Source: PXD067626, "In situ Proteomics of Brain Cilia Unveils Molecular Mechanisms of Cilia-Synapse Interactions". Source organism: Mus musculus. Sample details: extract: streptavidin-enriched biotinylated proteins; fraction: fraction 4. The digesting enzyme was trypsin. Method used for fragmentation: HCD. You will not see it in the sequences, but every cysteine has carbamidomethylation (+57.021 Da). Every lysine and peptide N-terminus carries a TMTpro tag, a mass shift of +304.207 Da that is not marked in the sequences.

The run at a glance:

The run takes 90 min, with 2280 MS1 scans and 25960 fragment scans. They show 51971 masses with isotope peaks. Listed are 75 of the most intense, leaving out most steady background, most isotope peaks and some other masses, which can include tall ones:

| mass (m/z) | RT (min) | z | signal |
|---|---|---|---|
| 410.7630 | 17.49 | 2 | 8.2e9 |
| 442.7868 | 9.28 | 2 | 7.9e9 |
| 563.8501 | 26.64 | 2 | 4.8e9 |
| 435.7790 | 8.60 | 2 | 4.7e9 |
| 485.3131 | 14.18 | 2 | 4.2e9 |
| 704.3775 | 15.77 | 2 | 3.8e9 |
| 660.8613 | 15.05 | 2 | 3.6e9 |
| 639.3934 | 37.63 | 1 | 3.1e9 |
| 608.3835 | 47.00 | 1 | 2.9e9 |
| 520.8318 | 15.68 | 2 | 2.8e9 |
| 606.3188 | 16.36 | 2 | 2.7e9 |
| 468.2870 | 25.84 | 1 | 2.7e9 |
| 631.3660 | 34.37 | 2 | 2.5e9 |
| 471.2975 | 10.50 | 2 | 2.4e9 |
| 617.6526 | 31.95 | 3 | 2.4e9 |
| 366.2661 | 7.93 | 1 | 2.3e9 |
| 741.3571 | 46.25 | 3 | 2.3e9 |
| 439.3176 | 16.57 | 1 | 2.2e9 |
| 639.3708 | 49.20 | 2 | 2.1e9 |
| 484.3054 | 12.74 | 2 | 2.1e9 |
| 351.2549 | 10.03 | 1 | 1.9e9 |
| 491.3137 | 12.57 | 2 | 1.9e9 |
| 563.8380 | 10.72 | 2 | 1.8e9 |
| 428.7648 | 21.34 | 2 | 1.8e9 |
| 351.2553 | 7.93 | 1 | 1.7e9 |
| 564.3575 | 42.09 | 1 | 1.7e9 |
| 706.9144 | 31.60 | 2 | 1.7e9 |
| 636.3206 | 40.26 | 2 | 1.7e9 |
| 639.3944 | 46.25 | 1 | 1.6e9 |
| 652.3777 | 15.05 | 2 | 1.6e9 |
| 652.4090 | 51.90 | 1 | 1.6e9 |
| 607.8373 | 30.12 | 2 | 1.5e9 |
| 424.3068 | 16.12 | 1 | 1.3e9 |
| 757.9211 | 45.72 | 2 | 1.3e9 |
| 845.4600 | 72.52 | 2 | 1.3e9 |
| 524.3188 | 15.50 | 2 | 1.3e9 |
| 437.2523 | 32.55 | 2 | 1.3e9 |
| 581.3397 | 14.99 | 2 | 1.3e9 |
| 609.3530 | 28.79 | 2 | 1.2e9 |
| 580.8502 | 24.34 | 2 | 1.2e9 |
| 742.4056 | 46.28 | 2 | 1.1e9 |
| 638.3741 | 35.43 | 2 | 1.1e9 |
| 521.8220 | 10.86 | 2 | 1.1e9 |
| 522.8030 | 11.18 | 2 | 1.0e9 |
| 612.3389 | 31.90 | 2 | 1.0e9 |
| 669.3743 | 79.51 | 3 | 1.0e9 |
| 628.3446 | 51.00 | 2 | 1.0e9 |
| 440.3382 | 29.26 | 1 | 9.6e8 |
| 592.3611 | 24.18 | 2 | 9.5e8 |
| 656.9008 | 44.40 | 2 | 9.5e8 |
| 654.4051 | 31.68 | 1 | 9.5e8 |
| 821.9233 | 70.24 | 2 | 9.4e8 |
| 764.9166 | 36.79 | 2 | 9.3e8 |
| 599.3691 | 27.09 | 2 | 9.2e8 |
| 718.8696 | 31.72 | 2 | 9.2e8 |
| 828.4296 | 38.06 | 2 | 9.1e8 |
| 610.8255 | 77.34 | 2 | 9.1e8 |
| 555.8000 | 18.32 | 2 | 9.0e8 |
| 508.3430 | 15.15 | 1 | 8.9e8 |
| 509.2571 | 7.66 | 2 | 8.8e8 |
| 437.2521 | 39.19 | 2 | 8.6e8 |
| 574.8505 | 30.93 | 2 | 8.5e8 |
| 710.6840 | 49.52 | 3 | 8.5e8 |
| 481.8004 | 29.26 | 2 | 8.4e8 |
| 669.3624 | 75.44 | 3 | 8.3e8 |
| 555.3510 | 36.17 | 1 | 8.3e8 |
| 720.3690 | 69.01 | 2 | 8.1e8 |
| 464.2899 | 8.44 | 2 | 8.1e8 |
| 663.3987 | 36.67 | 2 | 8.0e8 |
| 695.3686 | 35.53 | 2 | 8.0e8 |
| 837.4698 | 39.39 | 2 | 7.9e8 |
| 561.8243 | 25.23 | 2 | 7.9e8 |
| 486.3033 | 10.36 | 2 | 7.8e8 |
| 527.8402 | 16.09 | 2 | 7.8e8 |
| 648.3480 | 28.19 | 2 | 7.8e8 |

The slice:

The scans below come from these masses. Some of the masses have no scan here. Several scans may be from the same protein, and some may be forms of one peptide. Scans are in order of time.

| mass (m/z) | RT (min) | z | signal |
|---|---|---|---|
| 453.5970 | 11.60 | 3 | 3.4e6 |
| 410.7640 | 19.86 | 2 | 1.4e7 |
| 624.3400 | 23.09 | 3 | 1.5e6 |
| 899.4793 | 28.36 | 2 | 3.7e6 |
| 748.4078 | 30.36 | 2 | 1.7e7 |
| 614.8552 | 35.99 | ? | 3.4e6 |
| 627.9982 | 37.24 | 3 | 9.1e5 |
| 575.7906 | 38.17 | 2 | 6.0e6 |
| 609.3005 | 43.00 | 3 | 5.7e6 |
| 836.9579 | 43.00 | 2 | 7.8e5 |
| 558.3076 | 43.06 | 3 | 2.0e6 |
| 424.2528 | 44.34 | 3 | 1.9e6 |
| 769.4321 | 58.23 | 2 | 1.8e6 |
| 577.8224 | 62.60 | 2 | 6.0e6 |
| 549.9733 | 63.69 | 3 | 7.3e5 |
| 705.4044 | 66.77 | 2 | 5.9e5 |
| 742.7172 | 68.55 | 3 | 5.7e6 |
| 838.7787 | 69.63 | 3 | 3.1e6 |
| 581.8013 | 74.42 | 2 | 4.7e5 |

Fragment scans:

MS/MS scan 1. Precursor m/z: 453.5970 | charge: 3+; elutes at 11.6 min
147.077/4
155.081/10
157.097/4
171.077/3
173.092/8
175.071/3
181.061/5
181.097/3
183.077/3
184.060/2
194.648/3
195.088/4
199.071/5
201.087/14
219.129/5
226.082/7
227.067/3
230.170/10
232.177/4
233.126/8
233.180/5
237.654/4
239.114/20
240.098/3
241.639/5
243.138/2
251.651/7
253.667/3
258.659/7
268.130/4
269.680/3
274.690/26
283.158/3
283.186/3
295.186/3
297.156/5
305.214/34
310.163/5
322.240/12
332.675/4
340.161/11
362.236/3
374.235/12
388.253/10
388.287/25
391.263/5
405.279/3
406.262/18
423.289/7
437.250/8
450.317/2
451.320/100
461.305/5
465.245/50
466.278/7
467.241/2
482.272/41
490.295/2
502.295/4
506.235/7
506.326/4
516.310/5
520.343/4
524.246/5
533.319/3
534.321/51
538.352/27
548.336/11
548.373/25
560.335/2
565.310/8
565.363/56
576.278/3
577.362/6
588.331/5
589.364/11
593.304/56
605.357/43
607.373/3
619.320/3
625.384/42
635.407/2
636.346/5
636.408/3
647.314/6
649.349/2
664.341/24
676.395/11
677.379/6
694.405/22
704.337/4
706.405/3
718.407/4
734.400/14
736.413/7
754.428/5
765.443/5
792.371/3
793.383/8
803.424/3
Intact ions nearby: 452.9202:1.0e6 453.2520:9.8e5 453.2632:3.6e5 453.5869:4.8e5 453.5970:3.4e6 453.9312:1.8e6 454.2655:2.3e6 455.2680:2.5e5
Assignments:
ion	m/z
y2^2	269.68
cleaved tag	305.21
b1	406.26
y1	451.32
a2	506.33
b2-H2O	516.31
y2-H2O	520.34
b2	534.32
y2	538.35
a3	577.36
b3-NH3	588.33
b3	605.36
y3-H2O	607.37
y3	625.38
a4	706.41
b4	734.40
y4-H2O	736.41
y4	754.43
b5-H2O	803.42
Top hit: TQAESSK, confident

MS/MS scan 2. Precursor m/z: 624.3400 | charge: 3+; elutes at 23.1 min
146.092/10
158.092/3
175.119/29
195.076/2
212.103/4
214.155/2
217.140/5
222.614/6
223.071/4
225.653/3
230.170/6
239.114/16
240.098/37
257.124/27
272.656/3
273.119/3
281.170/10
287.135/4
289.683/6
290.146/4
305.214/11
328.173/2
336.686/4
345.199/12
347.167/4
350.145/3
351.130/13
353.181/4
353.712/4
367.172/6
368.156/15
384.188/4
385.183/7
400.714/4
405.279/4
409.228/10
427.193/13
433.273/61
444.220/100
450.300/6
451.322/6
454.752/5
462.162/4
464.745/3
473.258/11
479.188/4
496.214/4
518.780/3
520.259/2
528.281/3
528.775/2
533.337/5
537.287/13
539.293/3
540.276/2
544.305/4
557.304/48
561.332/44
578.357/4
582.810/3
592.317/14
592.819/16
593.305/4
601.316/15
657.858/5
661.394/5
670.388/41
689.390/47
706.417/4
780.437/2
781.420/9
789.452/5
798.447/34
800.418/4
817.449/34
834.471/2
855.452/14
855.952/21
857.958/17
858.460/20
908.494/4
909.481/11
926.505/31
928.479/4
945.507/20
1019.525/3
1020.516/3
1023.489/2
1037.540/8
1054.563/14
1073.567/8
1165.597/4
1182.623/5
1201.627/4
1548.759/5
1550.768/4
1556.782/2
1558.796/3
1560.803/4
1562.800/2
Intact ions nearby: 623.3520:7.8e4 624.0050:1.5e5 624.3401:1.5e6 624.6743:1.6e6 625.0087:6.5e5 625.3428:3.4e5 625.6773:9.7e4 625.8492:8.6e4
Assignments:
ion	m/z
y1-NH3	158.09
y1	175.12
y4^2	222.61
QQ internal	257.12
y2-NH3	273.12
y2	290.15
cleaved tag	305.21
y3	347.17
QQQ internal	385.18
a1	405.28
y4-NH3	427.19
b1	433.27
y4	444.22
y8-H2O^2	454.75
y9-H2O^2	518.78
a2	533.34
y5-H2O	539.29
y5-NH3	540.28
b2-NH3	544.31
y5	557.30
b2	561.33
y10-H2O^2	582.81
a3	661.39
y6	670.39
b3	689.39
y7-H2O	780.44
y7-NH3	781.42
a4	789.45
y7	798.45
b4-NH3	800.42
b4	817.45
y8-H2O	908.49
y8-NH3	909.48
y8	926.51
b5-NH3	928.48
b5	945.51
y9-NH3	1037.54
y9	1054.56
b6	1073.57
y10-NH3	1165.60
y10	1182.62
b7	1201.63
Top hit: QQQQQQQILPGDR, confident

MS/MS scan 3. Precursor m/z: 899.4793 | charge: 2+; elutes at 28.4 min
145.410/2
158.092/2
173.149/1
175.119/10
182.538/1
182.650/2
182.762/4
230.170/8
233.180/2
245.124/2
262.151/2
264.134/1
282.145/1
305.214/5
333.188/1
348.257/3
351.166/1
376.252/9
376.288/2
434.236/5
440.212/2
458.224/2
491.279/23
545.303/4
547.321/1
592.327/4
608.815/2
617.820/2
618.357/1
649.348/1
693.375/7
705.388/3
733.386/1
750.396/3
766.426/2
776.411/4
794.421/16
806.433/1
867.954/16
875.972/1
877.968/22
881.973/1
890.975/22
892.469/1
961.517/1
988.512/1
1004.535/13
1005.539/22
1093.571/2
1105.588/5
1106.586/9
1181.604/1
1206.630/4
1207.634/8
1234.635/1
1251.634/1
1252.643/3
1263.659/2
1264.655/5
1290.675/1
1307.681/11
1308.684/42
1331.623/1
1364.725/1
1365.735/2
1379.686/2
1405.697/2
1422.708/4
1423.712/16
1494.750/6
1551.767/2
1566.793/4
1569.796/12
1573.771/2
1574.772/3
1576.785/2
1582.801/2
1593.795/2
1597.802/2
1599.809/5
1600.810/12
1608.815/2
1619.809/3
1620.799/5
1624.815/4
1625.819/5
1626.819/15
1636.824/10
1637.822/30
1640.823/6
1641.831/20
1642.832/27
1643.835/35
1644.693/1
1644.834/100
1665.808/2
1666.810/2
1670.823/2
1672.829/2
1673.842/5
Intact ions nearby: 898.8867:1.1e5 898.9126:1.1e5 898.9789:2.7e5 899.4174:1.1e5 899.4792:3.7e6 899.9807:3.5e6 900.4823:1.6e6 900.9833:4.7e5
Assignments:
ion	m/z
y1-NH3	158.09
y1	175.12
y2-NH3	245.12
y2	262.15
cleaved tag	305.21
y3	333.19
a1	348.26
b1	376.25
y4	434.24
PTTSA internal	458.22
b2	491.28
y5	547.32
b3	592.33
y6	618.36
b4	693.38
y7	705.39
a5	766.43
b5-H2O	776.41
b5	794.42
y8	806.43
y10	1004.54
b8	1093.57
y11	1105.59
y12	1206.63
b10	1251.63
y13	1307.68
b11	1364.73
y14	1422.71
Top hit: ADTTTPTTSAITASR, confident

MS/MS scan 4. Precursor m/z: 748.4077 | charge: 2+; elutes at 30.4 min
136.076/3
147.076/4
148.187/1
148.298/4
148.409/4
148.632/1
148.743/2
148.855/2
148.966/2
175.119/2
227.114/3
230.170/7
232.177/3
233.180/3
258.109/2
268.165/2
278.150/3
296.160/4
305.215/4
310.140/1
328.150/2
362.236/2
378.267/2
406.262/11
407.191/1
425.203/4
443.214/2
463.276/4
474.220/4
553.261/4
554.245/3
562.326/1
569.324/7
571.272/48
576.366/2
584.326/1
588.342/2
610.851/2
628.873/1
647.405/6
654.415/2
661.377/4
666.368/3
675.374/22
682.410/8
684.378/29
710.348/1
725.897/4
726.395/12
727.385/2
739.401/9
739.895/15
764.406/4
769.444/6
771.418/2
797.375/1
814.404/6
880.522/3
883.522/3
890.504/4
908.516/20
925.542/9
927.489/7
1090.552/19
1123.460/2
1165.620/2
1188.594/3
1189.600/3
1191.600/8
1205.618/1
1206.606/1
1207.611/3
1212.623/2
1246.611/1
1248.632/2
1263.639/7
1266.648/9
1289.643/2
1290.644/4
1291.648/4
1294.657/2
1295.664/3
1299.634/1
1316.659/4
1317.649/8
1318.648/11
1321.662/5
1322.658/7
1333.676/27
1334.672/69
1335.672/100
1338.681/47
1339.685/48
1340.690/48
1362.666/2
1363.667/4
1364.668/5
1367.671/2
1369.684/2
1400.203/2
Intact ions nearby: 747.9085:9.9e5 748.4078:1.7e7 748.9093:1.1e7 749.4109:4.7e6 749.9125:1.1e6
Assignments:
ion	m/z
immonium Y	136.08
y1	147.08
y2-H2O	258.11
PPT-H2O internal	278.15
PPT internal	296.16
cleaved tag	305.22
PTE-H2O internal	310.14
PTE internal	328.15
a1	378.27
b1	406.26
PPTE internal	425.20
b5^2	463.28
y4	474.22
y5-H2O	553.26
y5-NH3	554.25
b2	569.32
y5	571.27
b8^2	610.85
a3	654.42
b9-H2O^2	666.37
b9^2	675.37
b3	682.41
y6-NH3	710.35
precursor-H2O^2	739.40
precursor-NH3^2	739.90
b4	769.44
y7-NH3	797.38
y7	814.40
b5-NH3	908.52
b5	925.54
y8	927.49
y9	1090.55
Top hit: TYLSRPPTEQ, confident

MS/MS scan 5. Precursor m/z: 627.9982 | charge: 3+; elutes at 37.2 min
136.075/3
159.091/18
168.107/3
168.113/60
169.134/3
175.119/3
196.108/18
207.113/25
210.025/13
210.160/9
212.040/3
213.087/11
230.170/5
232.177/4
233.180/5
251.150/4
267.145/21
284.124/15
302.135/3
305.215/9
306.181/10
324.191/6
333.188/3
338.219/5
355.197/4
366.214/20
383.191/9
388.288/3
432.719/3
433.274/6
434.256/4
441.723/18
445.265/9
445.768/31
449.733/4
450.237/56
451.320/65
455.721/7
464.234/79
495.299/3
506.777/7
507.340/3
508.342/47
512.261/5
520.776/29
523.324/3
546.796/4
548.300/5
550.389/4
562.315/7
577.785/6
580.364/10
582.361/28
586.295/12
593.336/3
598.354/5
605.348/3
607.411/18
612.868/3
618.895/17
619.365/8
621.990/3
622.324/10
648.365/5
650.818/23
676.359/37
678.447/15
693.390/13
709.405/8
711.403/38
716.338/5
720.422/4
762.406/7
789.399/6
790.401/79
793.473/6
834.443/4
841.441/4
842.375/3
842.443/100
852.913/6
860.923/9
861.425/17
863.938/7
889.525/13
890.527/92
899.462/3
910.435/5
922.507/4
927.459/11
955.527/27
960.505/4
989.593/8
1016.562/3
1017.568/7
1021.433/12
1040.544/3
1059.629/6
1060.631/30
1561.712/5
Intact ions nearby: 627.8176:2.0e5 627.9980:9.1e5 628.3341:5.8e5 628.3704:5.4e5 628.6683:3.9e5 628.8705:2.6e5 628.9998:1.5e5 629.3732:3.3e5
Assignments:
ion	m/z
HL internal	251.15
cleaved tag	305.22
b1	433.27
y1	451.32
b5-NH3^2	455.72
b5^2	464.23
b6-NH3^2	512.26
b6^2	520.78
y6^2	546.80
b2	562.32
b7-NH3^2	577.79
y2	582.36
b7^2	586.30
precursor-H2O^3	621.99
precursor-NH3^3	622.32
a3	648.37
b8^2	650.82
b3	676.36
y3-H2O	693.39
y3	711.40
b9^2	716.34
a4	762.41
b4	790.40
y4	842.44
a5	899.46
b5-NH3	910.44
b5	927.46
y5	955.53
b6	1040.54
Top hit: QENNHLMEMK, confident

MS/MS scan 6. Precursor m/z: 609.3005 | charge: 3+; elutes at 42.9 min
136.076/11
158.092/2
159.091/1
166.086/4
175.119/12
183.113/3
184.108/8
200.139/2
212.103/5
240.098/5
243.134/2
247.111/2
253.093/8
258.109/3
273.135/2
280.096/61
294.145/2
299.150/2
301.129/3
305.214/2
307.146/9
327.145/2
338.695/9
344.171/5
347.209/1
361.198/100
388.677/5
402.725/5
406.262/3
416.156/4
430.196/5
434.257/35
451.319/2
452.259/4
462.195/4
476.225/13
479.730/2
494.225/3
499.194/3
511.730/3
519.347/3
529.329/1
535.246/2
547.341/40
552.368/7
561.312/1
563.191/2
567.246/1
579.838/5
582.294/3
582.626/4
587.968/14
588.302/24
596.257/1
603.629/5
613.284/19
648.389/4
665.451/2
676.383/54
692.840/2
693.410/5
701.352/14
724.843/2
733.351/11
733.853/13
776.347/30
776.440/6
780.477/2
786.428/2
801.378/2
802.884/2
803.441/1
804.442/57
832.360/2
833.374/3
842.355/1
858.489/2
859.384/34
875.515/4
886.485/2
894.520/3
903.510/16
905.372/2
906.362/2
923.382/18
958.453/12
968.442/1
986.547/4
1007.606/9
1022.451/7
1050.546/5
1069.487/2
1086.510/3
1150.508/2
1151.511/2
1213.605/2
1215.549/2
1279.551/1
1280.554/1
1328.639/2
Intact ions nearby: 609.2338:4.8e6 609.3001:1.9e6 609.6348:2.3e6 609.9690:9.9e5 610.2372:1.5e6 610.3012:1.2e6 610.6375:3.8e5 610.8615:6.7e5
Assignments:
ion	m/z
immonium Y	136.08
y1-NH3	158.09
immonium W	159.09
y1	175.12
EQ-H2O internal	240.10
IE internal	243.13
VM(ox) internal	247.11
HD internal	253.09
EQ internal	258.11
YH-CO internal	273.14
YH internal	301.13
cleaved tag	305.21
y4^2	307.15
y2-NH3	344.17
y2	361.20
y5^2	388.68
a1	406.26
YHD internal	416.16
y6-CH4SO^2	430.20
b1	434.26
y6^2	462.20
y3	476.23
y7-CH4SO^2	479.73
y7^2	511.73
a2	519.35
b2-H2O	529.33
b2	547.34
M(ox)YHD internal	563.19
y8-NH3^2	567.25
precursor-CH4SO^3	587.97
precursor-CH4SO^3 M+1	588.30
y4-NH3	596.26
precursor-NH3^3	603.63
y4	613.28
a3	648.39
b3	676.38
b9-NH3^2	724.84
b9^2	733.35
b9^2 M+1	733.85
y5	776.35
b4-H2O	786.43
b4	804.44
y6-CH4SO	859.38
a5	875.52
b5-NH3	886.49
b5	903.51
y6-H2O	905.37
y6-NH3	906.36
y6	923.38
y7-CH4SO	958.45
b6-CH4SO	986.55
y7	1022.45
b6	1050.55
y8-CH4SO	1086.51
y8	1150.51
y8 M+1	1151.51
b7	1213.61
y9-CH4SO	1215.55
y9	1279.55
y9 M+1	1280.55
y10-CH4SO	1328.64
Top hit: EIEQVM(ox)YHDWR, confident

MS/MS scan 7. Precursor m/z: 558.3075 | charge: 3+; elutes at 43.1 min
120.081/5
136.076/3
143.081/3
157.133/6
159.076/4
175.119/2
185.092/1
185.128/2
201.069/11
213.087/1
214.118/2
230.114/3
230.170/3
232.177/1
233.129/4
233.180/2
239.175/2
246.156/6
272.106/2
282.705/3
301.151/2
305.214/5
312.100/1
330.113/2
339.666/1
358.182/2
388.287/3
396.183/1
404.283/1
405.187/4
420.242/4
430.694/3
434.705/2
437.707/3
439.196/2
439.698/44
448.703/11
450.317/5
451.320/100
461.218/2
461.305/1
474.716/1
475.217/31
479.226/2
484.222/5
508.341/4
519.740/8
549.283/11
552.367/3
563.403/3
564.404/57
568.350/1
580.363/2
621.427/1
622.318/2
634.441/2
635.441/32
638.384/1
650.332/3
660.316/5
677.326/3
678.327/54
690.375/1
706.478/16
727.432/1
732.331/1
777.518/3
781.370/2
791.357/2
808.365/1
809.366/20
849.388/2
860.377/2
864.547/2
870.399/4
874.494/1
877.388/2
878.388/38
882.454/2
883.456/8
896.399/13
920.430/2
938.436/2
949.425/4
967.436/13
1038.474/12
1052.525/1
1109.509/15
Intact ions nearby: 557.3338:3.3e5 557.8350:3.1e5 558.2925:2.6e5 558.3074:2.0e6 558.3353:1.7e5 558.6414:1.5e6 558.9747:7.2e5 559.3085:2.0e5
Assignments:
ion	m/z
AA internal	143.08
AI-CO internal	157.13
SA internal	159.08
AI internal	185.13
AAA internal	214.12
SAA internal	230.11
y2^2	282.71
SAAA internal	301.15
cleaved tag	305.21
b1	420.24
y1	451.32
b2	549.28
y2	564.40
y3	635.44
a3	650.33
b3-H2O	660.32
b3	678.33
y4	706.48
y5	777.52
a4	781.37
b4-H2O	791.36
b4	809.37
y6	864.55
b5-H2O	878.39
b5	896.40
b6-H2O	949.43
b6	967.44
b7	1038.47
b8	1109.51
Top hit: DEEMSAAAIK, confident

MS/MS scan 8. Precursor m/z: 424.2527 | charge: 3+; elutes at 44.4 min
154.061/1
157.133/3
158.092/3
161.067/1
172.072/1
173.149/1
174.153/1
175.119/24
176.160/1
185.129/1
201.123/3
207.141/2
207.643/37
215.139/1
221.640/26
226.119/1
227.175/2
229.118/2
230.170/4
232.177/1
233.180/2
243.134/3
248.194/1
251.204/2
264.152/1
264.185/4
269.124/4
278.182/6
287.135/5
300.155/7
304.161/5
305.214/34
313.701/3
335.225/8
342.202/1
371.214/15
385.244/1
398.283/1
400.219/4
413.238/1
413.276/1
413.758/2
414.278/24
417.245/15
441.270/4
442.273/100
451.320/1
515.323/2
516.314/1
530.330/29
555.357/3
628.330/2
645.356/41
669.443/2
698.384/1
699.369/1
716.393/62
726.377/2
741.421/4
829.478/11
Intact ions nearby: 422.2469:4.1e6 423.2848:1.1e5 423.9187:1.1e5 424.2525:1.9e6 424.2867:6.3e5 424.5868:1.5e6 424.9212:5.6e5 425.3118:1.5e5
Assignments:
ion	m/z
IA-CO internal	157.13
y1-NH3	158.09
y1	175.12
IA internal	185.13
DI-CO internal	201.12
IE-CO internal	215.14
b1^2	221.64
II internal	227.18
DI internal	229.12
IE internal	243.13
b2^2	278.18
y2-NH3	287.14
IAD internal	300.16
y2	304.16
cleaved tag	305.21
b3^2	313.70
DII internal	342.20
b4^2	371.21
y3-NH3	400.22
IADI internal	413.24
a1	414.28
y3	417.25
b1	442.27
y4	530.33
b2	555.36
y5-NH3	628.33
y5	645.36
y6-H2O	698.38
y6-NH3	699.37
y6	716.39
b4	741.42
y7	829.48
Top hit: HIADIIER, confident

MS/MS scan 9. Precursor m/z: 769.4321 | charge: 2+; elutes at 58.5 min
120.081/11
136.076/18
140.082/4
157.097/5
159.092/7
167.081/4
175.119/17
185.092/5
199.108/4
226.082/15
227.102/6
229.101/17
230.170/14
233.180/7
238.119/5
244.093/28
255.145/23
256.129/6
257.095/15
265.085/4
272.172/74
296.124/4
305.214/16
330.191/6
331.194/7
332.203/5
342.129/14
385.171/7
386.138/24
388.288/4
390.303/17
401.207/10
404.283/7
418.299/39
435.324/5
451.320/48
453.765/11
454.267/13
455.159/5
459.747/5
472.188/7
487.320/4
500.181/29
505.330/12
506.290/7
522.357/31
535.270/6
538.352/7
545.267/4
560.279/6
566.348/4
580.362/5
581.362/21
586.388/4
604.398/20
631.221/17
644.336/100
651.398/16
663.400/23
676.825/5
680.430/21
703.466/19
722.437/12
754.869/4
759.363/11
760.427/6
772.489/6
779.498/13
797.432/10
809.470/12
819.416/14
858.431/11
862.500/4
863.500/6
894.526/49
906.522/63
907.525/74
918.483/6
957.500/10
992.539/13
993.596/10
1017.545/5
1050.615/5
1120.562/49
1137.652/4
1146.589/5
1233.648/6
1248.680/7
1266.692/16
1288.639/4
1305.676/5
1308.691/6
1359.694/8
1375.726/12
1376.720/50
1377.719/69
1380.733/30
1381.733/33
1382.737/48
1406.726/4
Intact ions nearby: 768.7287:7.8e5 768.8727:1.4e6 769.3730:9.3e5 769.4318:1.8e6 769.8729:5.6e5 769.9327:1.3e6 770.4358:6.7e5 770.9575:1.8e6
Assignments:
ion	m/z
immonium Y	136.08
y1	175.12
y2-NH3	255.15
y2	272.17
cleaved tag	305.21
a1	390.30
b1	418.30
y5	545.27
b2	581.36
y6	644.34
b3	680.43
y7	759.36
precursor-H2O^2	760.43
b4	779.50
y8	858.43
b5	894.53
y9	957.50
b6	993.60
b7	1050.62
y10	1120.56
b8	1137.65
b9-H2O	1248.68
b9	1266.69
Top hit: IYVVDVGSEPR, confident

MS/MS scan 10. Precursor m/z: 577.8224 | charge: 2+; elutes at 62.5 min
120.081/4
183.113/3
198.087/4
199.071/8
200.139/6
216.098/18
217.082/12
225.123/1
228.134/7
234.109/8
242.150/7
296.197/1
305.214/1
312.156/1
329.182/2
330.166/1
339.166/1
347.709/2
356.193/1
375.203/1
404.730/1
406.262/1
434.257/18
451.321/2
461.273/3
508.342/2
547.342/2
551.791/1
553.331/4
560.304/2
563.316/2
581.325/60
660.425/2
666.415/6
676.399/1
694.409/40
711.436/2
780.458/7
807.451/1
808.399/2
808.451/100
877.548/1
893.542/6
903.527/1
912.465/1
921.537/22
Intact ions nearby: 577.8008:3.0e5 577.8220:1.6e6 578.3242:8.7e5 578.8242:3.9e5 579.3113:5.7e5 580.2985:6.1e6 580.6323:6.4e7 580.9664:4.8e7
Assignments:
ion	m/z
immonium F	120.08
IN-CO internal	200.14
y2-H2O	216.10
y2-NH3	217.08
IN internal	228.13
y2	234.11
LQ internal	242.15
cleaved tag	305.21
y3-H2O	329.18
y3-NH3	330.17
NLQ internal	356.19
FIN internal	375.20
a1	406.26
b1	434.26
a2	553.33
b2-H2O	563.32
b2	581.33
a3	666.42
b3-H2O	676.40
b3	694.41
a4	780.46
b4	808.45
a5	893.54
b5-H2O	903.53
b5	921.54
Top hit: EFINLQS, confident

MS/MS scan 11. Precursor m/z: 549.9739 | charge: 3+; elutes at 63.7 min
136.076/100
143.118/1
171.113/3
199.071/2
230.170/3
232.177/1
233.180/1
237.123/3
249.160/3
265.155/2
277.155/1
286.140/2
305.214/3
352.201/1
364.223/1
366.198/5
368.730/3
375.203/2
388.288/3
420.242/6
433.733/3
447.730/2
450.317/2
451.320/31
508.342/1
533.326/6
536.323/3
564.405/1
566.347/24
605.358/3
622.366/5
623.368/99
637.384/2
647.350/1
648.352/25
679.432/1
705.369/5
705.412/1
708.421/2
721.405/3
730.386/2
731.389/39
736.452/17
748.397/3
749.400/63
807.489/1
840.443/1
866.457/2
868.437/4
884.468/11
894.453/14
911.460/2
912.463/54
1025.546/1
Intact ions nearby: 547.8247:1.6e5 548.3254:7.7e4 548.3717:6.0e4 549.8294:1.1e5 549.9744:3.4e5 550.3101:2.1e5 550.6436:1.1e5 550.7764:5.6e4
Assignments:
ion	m/z
immonium Y	136.08
LG-CO internal	143.12
LG internal	171.11
YL-CO internal	249.16
YL internal	277.16
LGD internal	286.14
cleaved tag	305.21
y4^2	368.73
b1	420.24
y1	451.32
b2	533.33
y2	566.35
y3-H2O	605.36
y3	623.37
b3	648.35
a4	721.41
b4-H2O	731.39
y4	736.45
b4	749.40
a5	884.47
b5-H2O	894.45
b5	912.46
b6	1025.55
Top hit: DLDTYLGDK, confident

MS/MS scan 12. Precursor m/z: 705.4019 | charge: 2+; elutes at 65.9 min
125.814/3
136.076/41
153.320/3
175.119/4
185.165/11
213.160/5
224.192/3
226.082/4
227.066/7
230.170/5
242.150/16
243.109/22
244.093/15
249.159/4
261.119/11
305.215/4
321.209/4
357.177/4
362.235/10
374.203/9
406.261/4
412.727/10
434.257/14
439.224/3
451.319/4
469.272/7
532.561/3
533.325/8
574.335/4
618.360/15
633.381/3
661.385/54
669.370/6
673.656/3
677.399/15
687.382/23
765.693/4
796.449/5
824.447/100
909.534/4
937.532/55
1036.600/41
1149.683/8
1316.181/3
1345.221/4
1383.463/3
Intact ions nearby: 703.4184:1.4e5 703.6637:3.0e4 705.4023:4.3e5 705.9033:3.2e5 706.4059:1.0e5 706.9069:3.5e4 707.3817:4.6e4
Assignments:
ion	m/z
immonium Y	136.08
IV-CO internal	185.17
IV internal	213.16
LQ internal	242.15
y2-H2O	243.11
y2-NH3	244.09
y2	261.12
cleaved tag	305.22
y3-NH3	357.18
y3	374.20
a1	406.26
b1	434.26
b2	533.33
b3	661.39
a4	796.45
b4	824.45
a5	909.53
b5	937.53
b6	1036.60
b7	1149.68
Top hit: EVQYIVLQN, confident

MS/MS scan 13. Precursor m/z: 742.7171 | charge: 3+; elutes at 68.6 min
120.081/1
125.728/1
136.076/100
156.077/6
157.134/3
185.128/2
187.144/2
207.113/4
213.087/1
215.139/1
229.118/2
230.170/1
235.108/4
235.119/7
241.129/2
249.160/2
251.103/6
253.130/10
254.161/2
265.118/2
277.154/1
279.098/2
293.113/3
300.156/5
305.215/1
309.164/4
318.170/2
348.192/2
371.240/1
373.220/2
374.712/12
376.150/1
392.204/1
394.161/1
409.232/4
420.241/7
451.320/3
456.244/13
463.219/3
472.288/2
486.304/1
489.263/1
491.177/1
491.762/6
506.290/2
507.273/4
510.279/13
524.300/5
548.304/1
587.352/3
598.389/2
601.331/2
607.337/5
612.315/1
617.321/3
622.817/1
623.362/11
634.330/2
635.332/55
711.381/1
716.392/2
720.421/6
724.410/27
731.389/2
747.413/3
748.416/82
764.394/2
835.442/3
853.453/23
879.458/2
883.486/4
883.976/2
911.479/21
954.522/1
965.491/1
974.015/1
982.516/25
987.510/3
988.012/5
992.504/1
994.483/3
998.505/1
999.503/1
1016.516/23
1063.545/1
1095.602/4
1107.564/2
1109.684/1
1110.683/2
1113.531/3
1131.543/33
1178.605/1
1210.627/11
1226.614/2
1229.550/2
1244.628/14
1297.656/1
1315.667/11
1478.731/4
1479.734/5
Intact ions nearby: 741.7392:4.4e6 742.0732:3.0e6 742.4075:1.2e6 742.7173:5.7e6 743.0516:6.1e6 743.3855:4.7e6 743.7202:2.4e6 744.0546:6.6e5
Assignments:
ion	m/z
immonium Y	136.08
y1	156.08
AL-CO internal	157.13
AL internal	185.13
TL-CO internal	187.14
YA-CO internal	207.11
TL internal	215.14
LD internal	229.12
YA internal	235.11
y2-H2O	235.12
LY-CO internal	249.16
DY-CO internal	251.10
y2	253.13
RP internal	254.16
YE-CO internal	265.12
LY internal	277.15
DY internal	279.10
YE internal	293.11
ALD internal	300.16
cleaved tag	305.22
LYA internal	348.19
LTR internal	371.24
YET-H2O internal	376.15
y3-NH3	392.20
YET internal	394.16
y3	409.23
b1	420.24
YALD internal	463.22
TLTR internal	472.29
b2-H2O	489.26
b2	507.27
y4	510.28
a3	607.34
b3-H2O	617.32
y10^2	622.82
y5	623.36
b3	635.33
a4	720.42
y6	724.41
b4-NH3	731.39
b4	748.42
y7-H2O	835.44
y7	853.45
a5	883.49
b5	911.48
a6	954.52
b6-NH3	965.49
b6	982.52
b14^2	987.51
b14^2 M+1	988.01
y8-H2O	998.51
y8-H2O M+1	999.50
y8	1016.52
b7	1095.60
y9-H2O	1113.53
y9	1131.54
b8	1210.63
y10-H2O	1226.61
y10	1244.63
y11-H2O	1297.66
y11	1315.67
y12	1478.73
y12 M+1	1479.73
Top hit: DSQLYALDYETLTRPH, confident

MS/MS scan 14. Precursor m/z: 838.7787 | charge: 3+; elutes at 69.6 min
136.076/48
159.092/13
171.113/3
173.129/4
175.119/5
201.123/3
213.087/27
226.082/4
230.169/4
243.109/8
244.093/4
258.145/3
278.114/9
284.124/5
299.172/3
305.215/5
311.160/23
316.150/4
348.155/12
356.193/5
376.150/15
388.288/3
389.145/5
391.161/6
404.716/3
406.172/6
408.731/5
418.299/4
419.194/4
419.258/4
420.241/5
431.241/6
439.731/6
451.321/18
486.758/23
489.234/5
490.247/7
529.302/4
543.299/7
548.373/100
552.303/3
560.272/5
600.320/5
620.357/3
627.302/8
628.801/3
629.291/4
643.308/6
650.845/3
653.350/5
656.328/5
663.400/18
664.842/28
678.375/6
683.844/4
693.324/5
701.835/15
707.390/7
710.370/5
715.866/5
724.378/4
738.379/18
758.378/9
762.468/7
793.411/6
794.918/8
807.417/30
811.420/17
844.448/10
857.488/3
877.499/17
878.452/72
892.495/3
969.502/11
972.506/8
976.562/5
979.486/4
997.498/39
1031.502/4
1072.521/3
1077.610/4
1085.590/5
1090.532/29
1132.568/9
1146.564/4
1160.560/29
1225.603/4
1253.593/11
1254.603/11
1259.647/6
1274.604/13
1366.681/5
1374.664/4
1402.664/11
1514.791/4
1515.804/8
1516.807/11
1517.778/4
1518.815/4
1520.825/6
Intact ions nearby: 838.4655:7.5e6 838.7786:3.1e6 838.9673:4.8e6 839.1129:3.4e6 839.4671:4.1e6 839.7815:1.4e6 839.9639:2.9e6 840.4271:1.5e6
Assignments:
ion	m/z
immonium Y	136.08
APD internal	284.12
cleaved tag	305.22
TVD internal	316.15
PDY internal	376.15
b1	419.26
y1	451.32
PDYL internal	489.23
y2	548.37
PDYLA internal	560.27
y3	663.40
b4	678.38
y4	762.47
b5	807.42
y5	877.50
b6	878.45
y15^2	969.50
y6	976.56
b8-H2O	1072.52
y7	1077.61
b8	1090.53
a9	1225.60
b9	1253.59
b9 M+1	1254.60
b10	1366.68
Top hit: NTGTEAPDYLATVDVDPK, confident

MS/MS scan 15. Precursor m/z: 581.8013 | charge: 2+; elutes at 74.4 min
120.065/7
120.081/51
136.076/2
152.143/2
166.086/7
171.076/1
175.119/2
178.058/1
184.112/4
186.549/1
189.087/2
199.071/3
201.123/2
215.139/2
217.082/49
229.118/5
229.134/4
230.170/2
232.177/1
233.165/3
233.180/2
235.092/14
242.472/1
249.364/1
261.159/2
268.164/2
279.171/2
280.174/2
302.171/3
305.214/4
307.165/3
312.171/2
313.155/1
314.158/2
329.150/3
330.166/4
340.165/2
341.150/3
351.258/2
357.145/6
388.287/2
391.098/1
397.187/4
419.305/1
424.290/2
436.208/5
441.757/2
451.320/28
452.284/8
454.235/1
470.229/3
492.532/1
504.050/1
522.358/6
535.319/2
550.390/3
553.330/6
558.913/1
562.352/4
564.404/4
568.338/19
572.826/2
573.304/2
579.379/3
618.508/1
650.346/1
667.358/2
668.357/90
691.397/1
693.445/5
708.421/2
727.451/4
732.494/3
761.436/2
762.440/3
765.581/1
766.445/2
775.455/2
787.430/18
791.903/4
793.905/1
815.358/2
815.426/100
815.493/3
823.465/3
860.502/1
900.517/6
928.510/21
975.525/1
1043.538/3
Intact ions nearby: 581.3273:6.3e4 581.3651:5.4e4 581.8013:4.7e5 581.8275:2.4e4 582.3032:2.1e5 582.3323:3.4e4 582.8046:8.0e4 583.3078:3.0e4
Assignments:
ion	m/z
y1	120.07
immonium F	120.08
ID-CO internal	201.12
y2-H2O	217.08
ID internal	229.12
FI-CO internal	233.17
y2	235.09
FI internal	261.16
cleaved tag	305.21
y3-H2O	330.17
a1	424.29
b1	452.28
b2-H2O	535.32
b2	553.33
b3-H2O	650.35
b3	668.36
a4	787.43
b4	815.43
a5	900.52
b5	928.51
b6	1043.54
Top hit: FTDFIDT, confident

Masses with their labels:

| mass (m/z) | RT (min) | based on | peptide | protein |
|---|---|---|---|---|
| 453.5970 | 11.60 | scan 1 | TQAESSK | Rock2 |
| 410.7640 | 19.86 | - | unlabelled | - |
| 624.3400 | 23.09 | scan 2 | QQQQQQQILPGDR | Mink1 |
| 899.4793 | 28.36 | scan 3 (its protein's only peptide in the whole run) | ADTTTPTTSAITASR | Brd3 (rests on one peptide) |
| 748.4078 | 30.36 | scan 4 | TYLSRPPTEQ | Mink1 |
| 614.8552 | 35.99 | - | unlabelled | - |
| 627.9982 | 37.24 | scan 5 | QENNHLMEMK | Rock2 |
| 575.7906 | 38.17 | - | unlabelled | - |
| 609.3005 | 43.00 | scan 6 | EIEQVM(ox)YHDWR | Mrps34 |
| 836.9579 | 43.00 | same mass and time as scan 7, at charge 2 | DEEMSAAAIK | Rock2 |
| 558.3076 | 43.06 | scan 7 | DEEMSAAAIK | Rock2 |
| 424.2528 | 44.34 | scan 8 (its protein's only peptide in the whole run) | HIADIIER | Ift70b (or a close relative) (rests on one peptide) |
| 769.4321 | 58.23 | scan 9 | IYVVDVGSEPR | Selenbp2 (or a close relative) |
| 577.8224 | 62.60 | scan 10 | EFINLQS | Rock2 |
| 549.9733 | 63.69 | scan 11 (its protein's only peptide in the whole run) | DLDTYLGDK | Hpgds (rests on one peptide) |
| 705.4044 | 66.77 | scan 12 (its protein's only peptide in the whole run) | EVQYIVLQN | Ap3b1 (rests on one peptide) |
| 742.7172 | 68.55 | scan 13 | DSQLYALDYETLTRPH | Mrps34 |
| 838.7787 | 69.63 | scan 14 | NTGTEAPDYLATVDVDPK | Selenbp2 (or a close relative) |
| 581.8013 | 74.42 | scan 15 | FTDFIDT | Mink1 |

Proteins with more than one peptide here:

- Scans 1, 5, 7 and 10: 4 peptides of Rho-associated protein kinase 2 (Rock2, P70336). These scans cover residues 584-590, 619-625, 829-838 and 1008-1017 of its 1388 residues.
- Scans 2, 4 and 15: 3 peptides of Misshapen-like kinase 1 (Mink1, Q9JM52). These scans cover residues 262-268, 273-282 and 491-503 of its 1308 residues.
- Scans 6 and 13: 2 peptides of Small ribosomal subunit protein mS34 (Mrps34, Q9JIK9). These scans cover residues 30-45 and 130-140 of its 218 residues.
- Scans 9 and 14: 2 peptides of Selenium-binding protein 2 (Selenbp2, Q63836). These scans cover residues 35-52 and 104-114 of its 472 residues. Each could also come from a close relative.